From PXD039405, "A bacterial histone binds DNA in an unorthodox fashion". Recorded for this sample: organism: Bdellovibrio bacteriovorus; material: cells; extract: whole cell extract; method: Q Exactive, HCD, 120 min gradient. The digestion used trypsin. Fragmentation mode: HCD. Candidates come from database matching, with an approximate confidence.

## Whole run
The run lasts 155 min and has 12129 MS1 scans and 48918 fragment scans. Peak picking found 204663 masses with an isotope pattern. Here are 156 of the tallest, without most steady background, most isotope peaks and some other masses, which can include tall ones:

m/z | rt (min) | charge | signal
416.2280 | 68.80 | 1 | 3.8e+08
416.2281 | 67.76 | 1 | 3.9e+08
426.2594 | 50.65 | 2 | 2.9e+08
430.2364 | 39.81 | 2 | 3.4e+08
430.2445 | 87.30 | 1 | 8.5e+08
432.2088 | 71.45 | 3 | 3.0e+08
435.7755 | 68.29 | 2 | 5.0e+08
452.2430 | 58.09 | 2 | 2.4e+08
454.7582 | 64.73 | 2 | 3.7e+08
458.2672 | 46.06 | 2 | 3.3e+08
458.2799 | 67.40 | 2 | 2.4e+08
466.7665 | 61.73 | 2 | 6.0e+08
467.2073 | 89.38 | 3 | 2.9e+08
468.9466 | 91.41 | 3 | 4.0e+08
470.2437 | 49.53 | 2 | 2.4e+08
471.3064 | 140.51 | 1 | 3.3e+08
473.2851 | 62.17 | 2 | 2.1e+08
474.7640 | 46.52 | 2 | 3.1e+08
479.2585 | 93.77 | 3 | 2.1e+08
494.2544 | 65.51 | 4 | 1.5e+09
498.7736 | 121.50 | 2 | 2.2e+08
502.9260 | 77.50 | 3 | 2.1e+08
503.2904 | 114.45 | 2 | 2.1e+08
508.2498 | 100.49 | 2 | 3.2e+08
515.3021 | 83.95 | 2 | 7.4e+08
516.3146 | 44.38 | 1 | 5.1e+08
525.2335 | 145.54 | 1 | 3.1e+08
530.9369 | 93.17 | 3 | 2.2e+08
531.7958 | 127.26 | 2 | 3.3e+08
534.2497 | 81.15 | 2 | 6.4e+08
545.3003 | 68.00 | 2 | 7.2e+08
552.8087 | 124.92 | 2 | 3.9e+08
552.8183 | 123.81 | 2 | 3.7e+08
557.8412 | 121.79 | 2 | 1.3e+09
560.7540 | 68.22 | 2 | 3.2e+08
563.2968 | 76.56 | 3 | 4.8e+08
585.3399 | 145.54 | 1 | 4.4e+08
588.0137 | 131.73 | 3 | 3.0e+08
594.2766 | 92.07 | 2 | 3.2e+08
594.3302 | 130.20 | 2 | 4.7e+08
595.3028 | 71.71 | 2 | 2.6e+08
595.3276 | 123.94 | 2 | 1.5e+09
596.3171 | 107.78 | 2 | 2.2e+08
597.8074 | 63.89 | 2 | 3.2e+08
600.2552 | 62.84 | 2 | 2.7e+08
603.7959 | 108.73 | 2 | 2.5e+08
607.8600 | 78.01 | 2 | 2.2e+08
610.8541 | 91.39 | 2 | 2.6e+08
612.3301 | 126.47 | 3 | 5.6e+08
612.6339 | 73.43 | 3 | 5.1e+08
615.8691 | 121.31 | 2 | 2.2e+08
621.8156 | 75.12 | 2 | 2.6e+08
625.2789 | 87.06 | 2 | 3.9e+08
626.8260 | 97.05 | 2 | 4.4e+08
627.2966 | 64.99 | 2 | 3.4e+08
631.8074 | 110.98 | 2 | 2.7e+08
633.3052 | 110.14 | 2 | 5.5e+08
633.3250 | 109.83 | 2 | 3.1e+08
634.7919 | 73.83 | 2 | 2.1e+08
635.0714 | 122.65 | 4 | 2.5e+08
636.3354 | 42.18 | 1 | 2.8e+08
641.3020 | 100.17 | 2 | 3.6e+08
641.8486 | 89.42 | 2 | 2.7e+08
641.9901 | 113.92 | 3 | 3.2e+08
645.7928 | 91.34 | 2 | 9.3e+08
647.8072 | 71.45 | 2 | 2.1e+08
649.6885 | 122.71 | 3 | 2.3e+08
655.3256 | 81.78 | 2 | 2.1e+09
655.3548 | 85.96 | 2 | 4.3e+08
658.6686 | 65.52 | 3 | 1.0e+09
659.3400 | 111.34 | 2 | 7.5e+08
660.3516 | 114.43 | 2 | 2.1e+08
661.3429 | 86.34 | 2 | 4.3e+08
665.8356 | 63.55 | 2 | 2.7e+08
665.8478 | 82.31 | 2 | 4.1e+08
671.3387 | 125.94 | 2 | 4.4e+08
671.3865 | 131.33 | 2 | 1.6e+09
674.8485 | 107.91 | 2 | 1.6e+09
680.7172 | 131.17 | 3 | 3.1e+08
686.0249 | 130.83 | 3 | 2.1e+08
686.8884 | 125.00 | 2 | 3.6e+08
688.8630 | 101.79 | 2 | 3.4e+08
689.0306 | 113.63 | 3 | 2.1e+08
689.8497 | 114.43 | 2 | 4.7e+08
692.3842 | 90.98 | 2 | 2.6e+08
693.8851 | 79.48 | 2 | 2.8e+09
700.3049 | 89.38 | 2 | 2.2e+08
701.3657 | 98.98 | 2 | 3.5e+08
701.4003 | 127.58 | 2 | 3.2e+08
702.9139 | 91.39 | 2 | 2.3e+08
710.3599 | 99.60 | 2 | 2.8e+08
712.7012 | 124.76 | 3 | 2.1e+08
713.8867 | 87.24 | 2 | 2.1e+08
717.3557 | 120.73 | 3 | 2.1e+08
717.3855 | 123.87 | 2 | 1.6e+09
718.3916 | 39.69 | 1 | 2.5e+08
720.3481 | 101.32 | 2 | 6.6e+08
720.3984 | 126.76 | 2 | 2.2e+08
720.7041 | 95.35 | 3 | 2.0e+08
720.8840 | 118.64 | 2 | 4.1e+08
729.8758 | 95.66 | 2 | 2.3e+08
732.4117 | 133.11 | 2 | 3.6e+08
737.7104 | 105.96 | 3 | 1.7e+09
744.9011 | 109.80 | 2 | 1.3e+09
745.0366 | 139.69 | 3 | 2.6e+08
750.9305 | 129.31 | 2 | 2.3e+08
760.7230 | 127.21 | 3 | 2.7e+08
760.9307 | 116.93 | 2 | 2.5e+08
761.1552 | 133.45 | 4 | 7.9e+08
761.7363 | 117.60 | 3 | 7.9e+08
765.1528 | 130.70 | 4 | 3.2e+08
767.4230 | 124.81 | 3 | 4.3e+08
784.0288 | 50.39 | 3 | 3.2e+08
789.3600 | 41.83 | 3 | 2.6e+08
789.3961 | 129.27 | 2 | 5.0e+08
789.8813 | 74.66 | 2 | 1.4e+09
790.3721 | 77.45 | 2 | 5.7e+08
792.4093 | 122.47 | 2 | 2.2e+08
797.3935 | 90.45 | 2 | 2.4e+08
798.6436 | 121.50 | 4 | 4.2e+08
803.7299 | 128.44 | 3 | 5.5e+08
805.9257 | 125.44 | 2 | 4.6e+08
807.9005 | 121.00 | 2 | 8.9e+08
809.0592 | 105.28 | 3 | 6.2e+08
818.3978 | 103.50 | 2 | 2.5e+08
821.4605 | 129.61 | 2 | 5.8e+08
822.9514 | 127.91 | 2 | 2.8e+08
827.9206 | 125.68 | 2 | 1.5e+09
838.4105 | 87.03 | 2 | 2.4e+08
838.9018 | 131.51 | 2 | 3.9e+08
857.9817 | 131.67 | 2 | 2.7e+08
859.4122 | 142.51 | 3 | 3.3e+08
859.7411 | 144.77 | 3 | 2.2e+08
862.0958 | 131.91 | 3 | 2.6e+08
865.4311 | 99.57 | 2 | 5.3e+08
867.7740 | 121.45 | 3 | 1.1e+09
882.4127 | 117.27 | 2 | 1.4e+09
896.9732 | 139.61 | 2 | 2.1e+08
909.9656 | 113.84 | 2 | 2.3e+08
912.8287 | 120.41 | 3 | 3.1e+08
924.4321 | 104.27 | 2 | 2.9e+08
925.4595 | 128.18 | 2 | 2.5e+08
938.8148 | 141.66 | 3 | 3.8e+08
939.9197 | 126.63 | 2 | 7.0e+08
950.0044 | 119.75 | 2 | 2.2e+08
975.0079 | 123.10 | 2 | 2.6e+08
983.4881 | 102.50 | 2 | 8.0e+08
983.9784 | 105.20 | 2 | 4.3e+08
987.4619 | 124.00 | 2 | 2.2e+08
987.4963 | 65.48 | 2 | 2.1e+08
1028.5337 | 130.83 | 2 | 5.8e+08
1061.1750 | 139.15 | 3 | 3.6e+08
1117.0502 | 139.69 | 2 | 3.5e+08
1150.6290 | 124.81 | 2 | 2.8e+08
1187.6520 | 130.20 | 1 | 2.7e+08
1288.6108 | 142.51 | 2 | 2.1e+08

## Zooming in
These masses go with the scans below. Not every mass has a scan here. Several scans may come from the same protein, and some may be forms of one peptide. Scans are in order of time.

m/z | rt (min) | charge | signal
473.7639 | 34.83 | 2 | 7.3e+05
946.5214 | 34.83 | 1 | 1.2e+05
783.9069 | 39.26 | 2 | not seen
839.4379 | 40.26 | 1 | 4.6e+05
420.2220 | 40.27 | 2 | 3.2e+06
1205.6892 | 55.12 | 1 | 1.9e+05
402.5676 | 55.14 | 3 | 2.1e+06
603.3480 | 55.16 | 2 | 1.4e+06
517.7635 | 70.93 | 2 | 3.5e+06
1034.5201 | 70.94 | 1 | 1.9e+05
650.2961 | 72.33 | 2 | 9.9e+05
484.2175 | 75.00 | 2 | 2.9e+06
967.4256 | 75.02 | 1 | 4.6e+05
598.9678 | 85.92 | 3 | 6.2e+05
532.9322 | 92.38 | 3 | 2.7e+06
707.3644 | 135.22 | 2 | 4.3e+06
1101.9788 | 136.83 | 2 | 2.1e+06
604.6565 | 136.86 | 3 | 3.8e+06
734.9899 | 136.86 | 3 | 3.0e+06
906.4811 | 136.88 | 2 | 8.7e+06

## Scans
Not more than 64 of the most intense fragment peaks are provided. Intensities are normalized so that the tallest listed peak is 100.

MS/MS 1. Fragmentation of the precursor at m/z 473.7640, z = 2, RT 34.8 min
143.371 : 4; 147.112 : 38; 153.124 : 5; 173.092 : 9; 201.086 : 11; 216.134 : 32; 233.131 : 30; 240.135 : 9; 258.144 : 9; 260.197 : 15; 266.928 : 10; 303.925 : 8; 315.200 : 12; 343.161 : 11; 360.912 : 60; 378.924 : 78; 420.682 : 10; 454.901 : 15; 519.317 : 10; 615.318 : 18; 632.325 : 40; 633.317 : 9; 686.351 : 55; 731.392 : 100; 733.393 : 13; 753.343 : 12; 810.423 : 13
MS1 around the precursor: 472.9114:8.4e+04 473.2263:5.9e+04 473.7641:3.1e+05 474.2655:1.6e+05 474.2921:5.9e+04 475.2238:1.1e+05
Proposed sequence: SKVDQLEK
Posterior probability: 0.85
Also possible: other, 0.15
Protein: YusX protein (yusX, Q6MHE7)
Peak assignments: 147.112 y(1) | 216.134 b(2) | 258.144 y(2)-H2O | 315.200 b(3) | 343.161 VDQ internal | 632.325 y(5) | 731.392 y(6)

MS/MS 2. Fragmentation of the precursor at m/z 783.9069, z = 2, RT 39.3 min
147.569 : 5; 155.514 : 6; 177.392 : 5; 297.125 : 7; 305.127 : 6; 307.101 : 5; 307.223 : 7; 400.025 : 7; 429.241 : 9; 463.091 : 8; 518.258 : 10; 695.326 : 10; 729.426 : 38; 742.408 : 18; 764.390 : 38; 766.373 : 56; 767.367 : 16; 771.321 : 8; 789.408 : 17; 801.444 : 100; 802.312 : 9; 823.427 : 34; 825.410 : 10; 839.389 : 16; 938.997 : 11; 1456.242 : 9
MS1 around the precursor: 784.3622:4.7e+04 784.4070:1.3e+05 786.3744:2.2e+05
Proposed sequence: unknown

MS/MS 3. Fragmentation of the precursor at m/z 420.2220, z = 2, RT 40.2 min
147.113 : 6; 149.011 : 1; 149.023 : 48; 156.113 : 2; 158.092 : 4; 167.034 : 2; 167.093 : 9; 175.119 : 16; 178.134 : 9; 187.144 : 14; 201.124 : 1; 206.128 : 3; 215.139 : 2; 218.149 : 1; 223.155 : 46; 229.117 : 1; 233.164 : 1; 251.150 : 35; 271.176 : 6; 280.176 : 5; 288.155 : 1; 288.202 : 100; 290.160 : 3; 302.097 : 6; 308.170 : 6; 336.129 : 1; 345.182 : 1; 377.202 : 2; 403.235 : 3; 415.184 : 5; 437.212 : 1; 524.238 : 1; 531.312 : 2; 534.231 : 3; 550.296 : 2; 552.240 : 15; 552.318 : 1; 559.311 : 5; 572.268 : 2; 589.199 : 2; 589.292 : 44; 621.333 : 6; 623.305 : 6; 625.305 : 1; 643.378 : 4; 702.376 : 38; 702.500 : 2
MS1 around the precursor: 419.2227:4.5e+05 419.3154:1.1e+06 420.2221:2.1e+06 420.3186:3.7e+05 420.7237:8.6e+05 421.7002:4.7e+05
Proposed sequence: HLGEDIR
Posterior probability: 0.99
Also possible: none
Protein: YusX protein (yusX, Q6MHE7)
Peak assignments: 158.092 y(1)-NH3 | 175.119 y(1) | 201.124 DI-CO internal | 223.155 a(2) | 229.117 DI internal | 251.150 b(2) | 271.176 y(2)-NH3 | 280.176 a(3) | 288.202 y(2) | 290.160 b(3)-H2O | 302.097 GED internal | 308.170 b(3) | 415.184 LGED internal | 437.212 b(4) | 534.231 b(5)-H2O | 552.240 b(5) | 572.268 y(5)-NH3 | 589.292 y(5) | 702.376 y(6)

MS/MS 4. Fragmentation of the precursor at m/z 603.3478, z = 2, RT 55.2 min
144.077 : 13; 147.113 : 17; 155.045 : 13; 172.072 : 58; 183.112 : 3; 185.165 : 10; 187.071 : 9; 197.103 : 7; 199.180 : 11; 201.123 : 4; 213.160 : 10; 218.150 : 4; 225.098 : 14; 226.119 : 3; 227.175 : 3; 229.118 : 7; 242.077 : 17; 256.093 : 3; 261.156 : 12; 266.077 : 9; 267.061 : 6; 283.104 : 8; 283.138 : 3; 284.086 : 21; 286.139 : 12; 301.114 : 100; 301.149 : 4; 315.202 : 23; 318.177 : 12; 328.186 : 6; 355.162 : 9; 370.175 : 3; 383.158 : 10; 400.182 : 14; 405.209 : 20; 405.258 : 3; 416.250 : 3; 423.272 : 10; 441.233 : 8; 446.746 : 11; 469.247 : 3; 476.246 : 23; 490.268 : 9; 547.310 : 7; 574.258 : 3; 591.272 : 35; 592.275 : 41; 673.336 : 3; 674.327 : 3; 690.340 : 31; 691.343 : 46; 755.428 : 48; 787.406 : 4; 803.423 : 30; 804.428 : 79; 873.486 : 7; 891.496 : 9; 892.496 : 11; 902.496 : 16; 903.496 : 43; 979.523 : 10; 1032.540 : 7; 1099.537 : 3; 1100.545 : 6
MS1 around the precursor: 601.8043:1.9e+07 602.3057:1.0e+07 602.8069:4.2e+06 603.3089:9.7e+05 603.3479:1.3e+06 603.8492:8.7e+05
Proposed sequence: ILSHPELTPAK
Posterior probability: 0.99
Also possible: none
Protein: YusX protein (yusX, Q6MHE7)
Peak assignments: 147.113 y(1) | 199.180 a(2) | 201.123 y(2)-NH3 | 218.150 y(2) | 227.175 b(2) | 315.202 y(3) | 416.250 y(4) | 446.746 y(8)++ | 490.268 y(9)++ | 755.428 y(7) | 873.486 b(8)-H2O | 891.496 b(8) | 892.496 y(8) | 979.523 y(9)
Apparently also in the isolation window: NGEVLVDASGNK [z=2] - 172.072 b(2) | 261.156 y(2) | 301.114 b(3) | 318.177 y(3) | 400.182 b(4) | 405.209 y(4) | 476.246 y(5) | 591.272 y(6) | 690.340 y(7) | 803.423 y(8) | 902.496 y(9)

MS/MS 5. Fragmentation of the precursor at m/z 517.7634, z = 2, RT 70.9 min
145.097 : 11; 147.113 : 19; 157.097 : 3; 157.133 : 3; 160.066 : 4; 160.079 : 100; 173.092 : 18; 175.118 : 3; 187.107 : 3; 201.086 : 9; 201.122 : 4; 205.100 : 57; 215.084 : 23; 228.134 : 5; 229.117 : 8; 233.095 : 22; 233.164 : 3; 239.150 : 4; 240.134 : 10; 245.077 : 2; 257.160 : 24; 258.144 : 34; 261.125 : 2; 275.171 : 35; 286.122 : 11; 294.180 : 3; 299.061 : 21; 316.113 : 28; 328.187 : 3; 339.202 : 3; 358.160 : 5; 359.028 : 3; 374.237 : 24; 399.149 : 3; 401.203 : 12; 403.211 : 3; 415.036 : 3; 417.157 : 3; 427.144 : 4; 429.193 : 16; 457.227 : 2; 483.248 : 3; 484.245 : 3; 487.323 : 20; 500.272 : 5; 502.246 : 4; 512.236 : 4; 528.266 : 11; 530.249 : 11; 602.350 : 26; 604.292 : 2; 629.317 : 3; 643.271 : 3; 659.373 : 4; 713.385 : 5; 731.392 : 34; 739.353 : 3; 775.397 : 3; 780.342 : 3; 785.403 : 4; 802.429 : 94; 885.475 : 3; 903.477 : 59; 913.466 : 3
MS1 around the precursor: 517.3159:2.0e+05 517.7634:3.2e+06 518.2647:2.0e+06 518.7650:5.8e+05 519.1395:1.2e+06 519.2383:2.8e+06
Proposed sequence: MTAEDLVQK
Posterior probability: 0.99
Also possible: none
Protein: YusX protein (yusX, Q6MHE7)
Peak assignments: 145.097 TA-CO internal | 147.113 y(1) | 173.092 TA internal | 201.086 AE internal | 201.122 DL-CO internal | 205.100 a(2) | 215.084 b(2)-H2O | 228.134 VQ internal | 229.117 DL internal | 233.095 b(2) | 245.077 ED internal | 257.160 y(2)-H2O | 258.144 y(2)-NH3 | 275.171 y(2) | 286.122 b(3)-H2O | 316.113 AED internal | 328.187 DLV internal | 358.160 EDL internal | 374.237 y(3) | 417.157 TAED internal | 457.227 EDLV internal | 487.323 y(4) | 602.350 y(5) | 643.271 b(6)-H2O | 713.385 y(6)-H2O | 731.392 y(6) | 785.403 y(7)-NH3 | 802.429 y(7) | 903.477 y(8)

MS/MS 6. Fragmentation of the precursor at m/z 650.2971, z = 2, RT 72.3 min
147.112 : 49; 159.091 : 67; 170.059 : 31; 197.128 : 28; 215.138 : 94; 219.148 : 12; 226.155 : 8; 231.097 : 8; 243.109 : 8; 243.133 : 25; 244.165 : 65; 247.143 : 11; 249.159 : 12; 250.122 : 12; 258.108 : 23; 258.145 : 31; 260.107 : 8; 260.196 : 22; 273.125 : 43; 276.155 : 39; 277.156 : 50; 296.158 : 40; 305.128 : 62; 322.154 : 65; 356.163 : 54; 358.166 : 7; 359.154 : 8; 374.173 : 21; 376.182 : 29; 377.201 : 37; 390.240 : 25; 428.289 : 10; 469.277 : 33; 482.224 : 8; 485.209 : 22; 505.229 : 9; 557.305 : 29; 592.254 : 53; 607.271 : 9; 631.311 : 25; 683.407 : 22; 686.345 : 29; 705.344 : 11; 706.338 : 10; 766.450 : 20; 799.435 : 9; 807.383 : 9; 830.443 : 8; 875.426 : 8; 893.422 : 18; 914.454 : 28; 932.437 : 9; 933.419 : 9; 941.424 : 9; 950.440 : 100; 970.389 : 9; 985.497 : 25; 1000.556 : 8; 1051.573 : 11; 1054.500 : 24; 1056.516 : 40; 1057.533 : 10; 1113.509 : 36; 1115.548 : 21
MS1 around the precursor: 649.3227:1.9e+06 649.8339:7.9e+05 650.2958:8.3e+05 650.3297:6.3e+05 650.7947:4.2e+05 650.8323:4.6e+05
Proposed sequence: WYGSTLSENDK
Posterior probability: 0.99
Also possible: none
Protein: YusX protein (yusX, Q6MHE7)
Peak assignments: 147.112 y(1) | 159.091 imm(W) | 322.154 a(2) | 358.166 y(3)-H2O | 359.154 y(3)-NH3 | 376.182 y(3) | 505.229 y(4) | 592.254 y(5) | 705.344 y(6) | 875.426 y(8)-H2O | 893.422 y(8) | 932.437 y(9)-H2O | 933.419 y(9)-NH3 | 950.440 y(9) | 1113.509 y(10)
Apparently also in the isolation window: EIAADLEANGAPK [z=2] - 243.133 b(2) | 244.165 y(2) | 557.305 y(6) | 686.345 y(7) | 799.435 y(8) | 914.454 y(9) | 985.497 y(10)

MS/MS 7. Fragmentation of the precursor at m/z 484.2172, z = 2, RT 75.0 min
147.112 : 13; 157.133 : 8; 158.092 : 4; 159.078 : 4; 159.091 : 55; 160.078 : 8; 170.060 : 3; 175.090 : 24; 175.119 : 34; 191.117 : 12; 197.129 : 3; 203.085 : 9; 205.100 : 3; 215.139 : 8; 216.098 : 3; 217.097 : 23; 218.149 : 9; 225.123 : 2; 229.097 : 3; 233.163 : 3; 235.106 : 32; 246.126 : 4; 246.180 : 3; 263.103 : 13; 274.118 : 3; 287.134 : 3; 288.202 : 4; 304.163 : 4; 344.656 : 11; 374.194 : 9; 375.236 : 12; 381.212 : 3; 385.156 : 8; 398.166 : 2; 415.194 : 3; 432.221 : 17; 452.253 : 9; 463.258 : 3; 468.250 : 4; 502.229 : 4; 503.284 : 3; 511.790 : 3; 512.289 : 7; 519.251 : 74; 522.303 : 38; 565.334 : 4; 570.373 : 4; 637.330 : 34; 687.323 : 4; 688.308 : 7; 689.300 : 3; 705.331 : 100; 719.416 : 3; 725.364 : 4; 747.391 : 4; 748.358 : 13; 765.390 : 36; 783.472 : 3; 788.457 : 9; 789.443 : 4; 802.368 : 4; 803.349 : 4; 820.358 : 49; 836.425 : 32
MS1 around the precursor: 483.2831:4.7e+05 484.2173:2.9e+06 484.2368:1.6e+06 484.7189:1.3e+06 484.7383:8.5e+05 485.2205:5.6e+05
Proposed sequence: FDWSQER
Posterior probability: 0.99
Also possible: none
Protein: YusX protein (yusX, Q6MHE7)
Peak assignments: 158.092 y(1)-NH3 | 159.091 imm(W) | 175.119 y(1) | 216.098 SQ internal | 235.106 a(2) | 246.126 WS-CO internal | 263.103 b(2) | 274.118 WS internal | 287.134 y(2)-NH3 | 304.163 y(2) | 344.656 y(5)-NH3++ | 415.194 y(3)-NH3 | 432.221 y(3) | 502.229 y(4)-NH3 | 519.251 y(4) | 687.323 y(5)-H2O | 688.308 y(5)-NH3 | 705.331 y(5) | 820.358 y(6)
Apparently also in the isolation window: MAQDFSLR [z=2] - 203.085 b(2) | 288.202 y(2) | 375.236 y(3) | 522.303 y(4) | 637.330 y(5) | 765.390 y(6) | 836.425 y(7)

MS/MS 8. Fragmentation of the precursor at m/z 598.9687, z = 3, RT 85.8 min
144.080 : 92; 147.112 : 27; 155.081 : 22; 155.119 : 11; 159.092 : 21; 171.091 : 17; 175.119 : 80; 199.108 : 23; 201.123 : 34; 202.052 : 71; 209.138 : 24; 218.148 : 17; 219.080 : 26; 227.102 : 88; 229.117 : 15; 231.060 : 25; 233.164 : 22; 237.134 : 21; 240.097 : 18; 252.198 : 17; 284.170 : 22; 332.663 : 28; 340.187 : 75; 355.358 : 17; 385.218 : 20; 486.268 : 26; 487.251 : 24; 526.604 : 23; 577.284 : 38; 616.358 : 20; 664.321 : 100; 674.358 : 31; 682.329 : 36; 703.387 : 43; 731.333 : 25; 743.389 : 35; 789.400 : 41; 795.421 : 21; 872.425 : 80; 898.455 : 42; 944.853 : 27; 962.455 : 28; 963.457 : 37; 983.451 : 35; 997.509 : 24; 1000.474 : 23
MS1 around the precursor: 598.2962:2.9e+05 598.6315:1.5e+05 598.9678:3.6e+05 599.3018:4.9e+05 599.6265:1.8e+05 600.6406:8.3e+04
Proposed sequence: HVAWTSIQEAWTTHK
Posterior probability: 0.99
Also possible: none
Protein: YusX protein (yusX, Q6MHE7)
Peak assignments: 147.112 y(1) | 159.092 imm(W) | 209.138 a(2) | 237.134 b(2) | 284.170 y(2) | 332.663 b(6)-H2O++ | 385.218 y(3) | 486.268 y(4) | 577.284 b(5)-H2O | 664.321 b(6)-H2O | 682.329 b(6) | 743.389 y(6) | 795.421 b(7) | 872.425 y(7) | 983.451 y(8)-NH3 | 1000.474 y(8)

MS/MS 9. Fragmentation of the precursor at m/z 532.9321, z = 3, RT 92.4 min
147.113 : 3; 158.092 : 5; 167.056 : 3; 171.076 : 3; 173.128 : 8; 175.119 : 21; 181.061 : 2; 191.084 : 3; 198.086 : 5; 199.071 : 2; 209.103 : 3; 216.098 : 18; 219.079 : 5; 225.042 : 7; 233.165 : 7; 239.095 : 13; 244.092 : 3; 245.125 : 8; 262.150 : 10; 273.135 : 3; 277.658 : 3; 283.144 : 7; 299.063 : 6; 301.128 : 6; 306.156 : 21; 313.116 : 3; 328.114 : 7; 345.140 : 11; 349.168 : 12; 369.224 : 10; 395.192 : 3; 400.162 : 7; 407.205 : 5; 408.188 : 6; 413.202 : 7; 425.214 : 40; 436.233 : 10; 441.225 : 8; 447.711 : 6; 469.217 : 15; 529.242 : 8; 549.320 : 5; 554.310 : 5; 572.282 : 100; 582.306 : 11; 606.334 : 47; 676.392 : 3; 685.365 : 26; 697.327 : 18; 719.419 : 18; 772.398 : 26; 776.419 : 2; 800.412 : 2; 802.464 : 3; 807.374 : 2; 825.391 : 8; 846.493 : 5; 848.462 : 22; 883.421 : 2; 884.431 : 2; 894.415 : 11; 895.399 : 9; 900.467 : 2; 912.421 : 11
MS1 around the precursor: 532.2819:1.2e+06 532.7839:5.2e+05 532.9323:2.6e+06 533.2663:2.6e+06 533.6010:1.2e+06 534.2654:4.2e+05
Proposed sequence: PAHYLDQSLFYSR
Posterior probability: 0.99
Also possible: none
Protein: YusX protein (yusX, Q6MHE7)
Peak assignments: 158.092 y(1)-NH3 | 175.119 y(1) | 198.086 QS-H2O internal | 209.103 AH internal | 216.098 QS internal | 244.092 DQ internal | 245.125 y(2)-NH3 | 262.150 y(2) | 273.135 HY-CO internal | 301.128 HY internal | 306.156 b(3) | 349.168 b(6)++ | 407.205 y(3)-H2O | 408.188 y(3)-NH3 | 413.202 b(7)++ | 425.214 y(3) | 441.225 a(4) | 447.711 b(8)-H2O++ | 469.217 b(4) | 529.242 HYLD internal | 554.310 a(5) | 572.282 y(4) | 582.306 b(5) | 685.365 y(5) | 697.327 b(6) | 772.398 y(6) | 807.374 b(7)-H2O | 825.391 b(7) | 883.421 y(7)-NH3 | 884.431 a(8) | 894.415 b(8)-H2O | 895.399 b(8)-NH3 | 900.467 y(7) | 912.421 b(8)

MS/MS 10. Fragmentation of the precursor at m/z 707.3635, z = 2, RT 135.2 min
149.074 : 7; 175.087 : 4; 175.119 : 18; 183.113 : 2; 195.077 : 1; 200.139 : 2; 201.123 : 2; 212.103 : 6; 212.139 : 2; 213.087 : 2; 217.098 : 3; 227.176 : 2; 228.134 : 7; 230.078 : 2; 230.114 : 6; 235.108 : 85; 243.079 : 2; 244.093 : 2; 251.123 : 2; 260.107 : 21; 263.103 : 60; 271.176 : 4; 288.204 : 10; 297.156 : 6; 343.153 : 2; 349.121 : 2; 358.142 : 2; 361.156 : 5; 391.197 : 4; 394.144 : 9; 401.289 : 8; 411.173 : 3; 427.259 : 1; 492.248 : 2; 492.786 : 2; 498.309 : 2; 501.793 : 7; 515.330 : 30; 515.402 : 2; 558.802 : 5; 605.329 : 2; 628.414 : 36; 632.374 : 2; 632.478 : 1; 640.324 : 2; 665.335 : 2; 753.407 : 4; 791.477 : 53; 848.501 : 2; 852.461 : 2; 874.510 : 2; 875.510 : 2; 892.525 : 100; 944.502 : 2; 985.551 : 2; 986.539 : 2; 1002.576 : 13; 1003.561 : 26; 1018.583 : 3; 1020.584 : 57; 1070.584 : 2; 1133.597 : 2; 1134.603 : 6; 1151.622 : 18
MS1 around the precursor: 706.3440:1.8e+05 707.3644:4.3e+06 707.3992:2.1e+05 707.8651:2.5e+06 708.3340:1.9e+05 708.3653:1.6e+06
Proposed sequence: DFMQTYINILR
Posterior probability: 0.99
Also possible: none
Protein: YusX protein (yusX, Q6MHE7)
Peak assignments: 175.119 y(1) | 200.139 IN-CO internal | 212.103 QT-H2O internal | 227.176 IL internal | 228.134 IN internal | 230.114 QT internal | 235.108 a(2) | 260.107 MQ internal | 263.103 b(2) | 271.176 y(2)-NH3 | 288.204 y(2) | 361.156 MQT internal | 391.197 YIN internal | 394.144 b(3) | 401.289 y(3) | 492.248 TYIN internal | 498.309 y(4)-NH3 | 501.793 y(8)-H2O++ | 515.330 y(4) | 628.414 y(5) | 791.477 y(6) | 874.510 y(7)-H2O | 892.525 y(7) | 1002.576 y(8)-H2O | 1003.561 y(8)-NH3 | 1020.584 y(8) | 1134.603 y(9)-NH3 | 1151.622 y(9)

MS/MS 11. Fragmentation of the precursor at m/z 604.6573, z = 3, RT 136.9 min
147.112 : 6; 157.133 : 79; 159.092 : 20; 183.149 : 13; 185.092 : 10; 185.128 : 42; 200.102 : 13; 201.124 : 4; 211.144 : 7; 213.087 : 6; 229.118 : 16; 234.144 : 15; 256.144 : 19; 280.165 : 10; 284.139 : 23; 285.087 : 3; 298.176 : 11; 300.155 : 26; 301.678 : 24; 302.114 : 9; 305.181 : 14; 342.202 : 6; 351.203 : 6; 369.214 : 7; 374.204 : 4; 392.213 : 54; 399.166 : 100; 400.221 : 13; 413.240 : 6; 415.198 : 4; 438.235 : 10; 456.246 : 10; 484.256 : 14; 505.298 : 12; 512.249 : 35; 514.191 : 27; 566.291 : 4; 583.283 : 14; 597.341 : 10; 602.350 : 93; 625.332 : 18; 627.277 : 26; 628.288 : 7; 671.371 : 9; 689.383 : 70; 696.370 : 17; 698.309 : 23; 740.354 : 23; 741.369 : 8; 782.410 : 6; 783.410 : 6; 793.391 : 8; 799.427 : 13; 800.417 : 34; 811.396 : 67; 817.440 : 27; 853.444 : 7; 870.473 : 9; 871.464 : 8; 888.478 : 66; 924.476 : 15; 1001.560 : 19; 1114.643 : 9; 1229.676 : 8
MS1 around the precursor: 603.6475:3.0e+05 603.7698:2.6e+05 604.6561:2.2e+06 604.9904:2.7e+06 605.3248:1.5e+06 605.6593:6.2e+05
Proposed sequence: ALDPWDLLAQSPISASK
Posterior probability: 0.99
Also possible: none
Protein: YusX protein (yusX, Q6MHE7)
Peak assignments: 147.112 y(1) | 157.133 a(2) | 159.092 imm(W) | 183.149 PI-CO internal | 185.092 SP internal | 185.128 b(2) | 200.102 AQ internal | 201.124 IS internal | 211.144 PI internal | 213.087 DP internal | 229.118 LD internal | 234.144 y(2) | 256.144 PW-CO internal | 280.165 SPI-H2O internal | 284.139 PW internal | 298.176 SPI internal | 300.155 b(3) | 301.678 y(6)++ | 302.114 WD internal | 305.181 y(3) | 342.202 DLL internal | 369.214 PISA internal | 374.204 y(4)-H2O | 392.213 y(4) | 399.166 DPW internal | 400.221 y(8)-H2O++ | 413.240 DLLA internal | 415.198 WDL internal | 456.246 PISAS internal | 505.298 y(5) | 512.249 LDPW internal | 514.191 DPWD internal | 583.283 b(5) | 602.350 y(6) | 625.332 PWDLL internal | 671.371 y(7)-H2O | 689.383 y(7) | 696.370 PWDLLA internal | 698.309 b(6) | 793.391 b(7)-H2O | 799.427 y(8)-H2O | 800.417 y(8)-NH3 | 811.396 b(7) | 817.440 y(8) | 870.473 y(9)-H2O | 888.478 y(9) | 924.476 b(8) | 1001.560 y(10) | 1114.643 y(11) | 1229.676 y(12)

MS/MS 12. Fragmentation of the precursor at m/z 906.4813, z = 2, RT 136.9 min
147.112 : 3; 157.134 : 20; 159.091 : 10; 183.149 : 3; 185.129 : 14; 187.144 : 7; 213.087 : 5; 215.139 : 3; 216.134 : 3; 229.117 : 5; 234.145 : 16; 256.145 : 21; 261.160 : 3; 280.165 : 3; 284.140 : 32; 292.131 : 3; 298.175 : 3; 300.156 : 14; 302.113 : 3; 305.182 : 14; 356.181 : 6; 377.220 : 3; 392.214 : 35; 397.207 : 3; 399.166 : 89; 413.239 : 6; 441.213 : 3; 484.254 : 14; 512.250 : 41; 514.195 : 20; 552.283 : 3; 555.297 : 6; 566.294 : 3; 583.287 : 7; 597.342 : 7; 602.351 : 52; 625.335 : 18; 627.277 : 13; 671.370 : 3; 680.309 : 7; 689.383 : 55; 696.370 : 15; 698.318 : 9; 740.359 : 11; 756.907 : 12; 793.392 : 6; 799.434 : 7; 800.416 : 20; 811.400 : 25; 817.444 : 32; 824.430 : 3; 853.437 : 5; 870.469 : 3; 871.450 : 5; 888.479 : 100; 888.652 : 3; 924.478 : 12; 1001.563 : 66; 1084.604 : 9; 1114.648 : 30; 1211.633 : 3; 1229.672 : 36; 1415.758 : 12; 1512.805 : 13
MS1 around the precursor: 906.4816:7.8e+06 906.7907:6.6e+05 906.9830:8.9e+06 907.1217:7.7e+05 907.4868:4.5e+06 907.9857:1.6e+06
The same neutral mass as scan 11, in a different charge state and at about the same time. Recurring here: that scan's y(4), y(6), y(7), y(8), y(9), y(10), y(11) and y(12).
Proposed sequence: ALDPWDLLAQSPISASK
Posterior probability: 0.99
Also possible: none
Protein: YusX protein (yusX, Q6MHE7)
Peak assignments: 147.112 y(1) | 157.134 a(2) | 159.091 imm(W) | 185.129 b(2) | 213.087 DP internal | 216.134 y(2)-H2O | 229.117 LD internal | 234.145 y(2) | 256.145 PW-CO internal | 280.165 SPI-H2O internal | 284.140 PW internal | 298.175 SPI internal | 300.156 b(3) | 302.113 WD internal | 305.182 y(3) | 392.214 y(4) | 397.207 b(4) | 399.166 DPW internal | 413.239 DLLA internal | 512.250 LDPW internal | 514.195 DPWD internal | 555.297 a(5) | 583.287 b(5) | 602.351 y(6) | 625.335 PWDLL internal | 671.370 y(7)-H2O | 680.309 b(6)-H2O | 689.383 y(7) | 696.370 PWDLLA internal | 698.318 b(6) | 756.907 y(14)++ | 793.392 b(7)-H2O | 799.434 y(8)-H2O | 800.416 y(8)-NH3 | 811.400 b(7) | 817.444 y(8) | 870.469 y(9)-H2O | 871.450 y(9)-NH3 | 888.479 y(9) | 924.478 b(8) | 1001.563 y(10) | 1114.648 y(11) | 1229.672 y(12) | 1415.758 y(13) | 1512.805 y(14)

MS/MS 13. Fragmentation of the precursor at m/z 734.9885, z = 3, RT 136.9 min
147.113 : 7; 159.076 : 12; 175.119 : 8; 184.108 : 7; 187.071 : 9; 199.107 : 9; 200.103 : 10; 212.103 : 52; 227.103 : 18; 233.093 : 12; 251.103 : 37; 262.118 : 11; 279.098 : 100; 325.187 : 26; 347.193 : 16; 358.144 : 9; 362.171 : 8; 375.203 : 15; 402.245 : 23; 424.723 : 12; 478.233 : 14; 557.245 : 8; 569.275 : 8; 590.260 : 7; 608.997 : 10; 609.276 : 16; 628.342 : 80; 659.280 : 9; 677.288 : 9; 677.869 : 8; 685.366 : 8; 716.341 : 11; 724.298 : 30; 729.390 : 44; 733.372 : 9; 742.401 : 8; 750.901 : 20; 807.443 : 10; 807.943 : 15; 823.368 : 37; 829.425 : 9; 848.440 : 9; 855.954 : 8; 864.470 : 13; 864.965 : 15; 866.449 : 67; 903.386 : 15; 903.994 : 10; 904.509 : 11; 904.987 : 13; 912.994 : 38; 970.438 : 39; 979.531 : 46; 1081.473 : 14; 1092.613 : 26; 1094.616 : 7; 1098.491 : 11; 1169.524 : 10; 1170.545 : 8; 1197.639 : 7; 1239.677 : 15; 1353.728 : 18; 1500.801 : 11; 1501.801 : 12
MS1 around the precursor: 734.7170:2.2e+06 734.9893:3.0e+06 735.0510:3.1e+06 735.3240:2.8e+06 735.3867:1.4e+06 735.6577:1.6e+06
Proposed sequence: DAFGQASPEMAQFVDMMAEK
Posterior probability: 0.99
Also possible: none
Protein: YusX protein (yusX, Q6MHE7)
Peak assignments: 147.113 y(1) | 159.076 a(2) | 187.071 b(2) | 347.193 y(3) | 358.144 PEM internal | 362.171 FVD internal | 375.203 QFV internal | 478.233 y(4) | 590.260 b(6) | 609.276 y(5) | 659.280 b(7)-H2O | 677.288 b(7) | 724.298 y(6) | 823.368 y(7) | 903.386 b(9) | 970.438 y(8) | 1081.473 y(9)-NH3 | 1098.491 y(9) | 1169.524 y(10)
Apparently also in the isolation window: YDVPNLFNFLLHTPEGGLR [z=3] - 175.119 y(1) | 279.098 b(2) | 402.245 y(4) | 628.342 y(6) | 729.390 y(7) | 866.449 y(8) | 979.531 y(9) | 1092.613 y(10) | 1239.677 y(11) | 1353.728 y(12) | 1500.801 y(13)

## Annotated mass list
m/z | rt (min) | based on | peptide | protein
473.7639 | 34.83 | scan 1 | SKVDQLEK | yusX
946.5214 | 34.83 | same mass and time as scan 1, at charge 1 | SKVDQLEK | yusX
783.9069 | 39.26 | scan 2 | no label | -
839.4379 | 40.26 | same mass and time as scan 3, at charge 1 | HLGEDIR | yusX
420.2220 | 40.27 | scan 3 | HLGEDIR | yusX
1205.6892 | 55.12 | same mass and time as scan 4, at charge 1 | ILSHPELTPAK | yusX
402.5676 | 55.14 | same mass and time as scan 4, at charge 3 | ILSHPELTPAK | yusX
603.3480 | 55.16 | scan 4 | ILSHPELTPAK | yusX
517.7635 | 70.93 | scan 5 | MTAEDLVQK | yusX
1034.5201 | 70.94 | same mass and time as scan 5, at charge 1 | MTAEDLVQK | yusX
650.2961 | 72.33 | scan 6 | WYGSTLSENDK | yusX
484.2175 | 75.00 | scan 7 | FDWSQER | yusX
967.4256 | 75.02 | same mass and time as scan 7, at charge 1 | FDWSQER | yusX
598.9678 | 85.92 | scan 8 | HVAWTSIQEAWTTHK | yusX
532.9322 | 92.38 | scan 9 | PAHYLDQSLFYSR | yusX
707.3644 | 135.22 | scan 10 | DFMQTYINILR | yusX
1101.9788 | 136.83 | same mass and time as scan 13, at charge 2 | DAFGQASPEMAQFVDMMAEK | yusX
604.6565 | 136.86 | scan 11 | ALDPWDLLAQSPISASK | yusX
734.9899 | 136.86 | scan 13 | DAFGQASPEMAQFVDMMAEK | yusX
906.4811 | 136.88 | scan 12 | ALDPWDLLAQSPISASK | yusX

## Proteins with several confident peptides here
- Scans 1, 3, 4, 5, 6, 7, 8, 9, 10, 11, 12 and 13: 11 peptides of YusX protein (yusX, Q6MHE7). These scans cover residues 40-47, 133-150, 218-232, 258-270, 305-321, 335-354, 502-512, 553-563 and 568-583 of its 608 residues.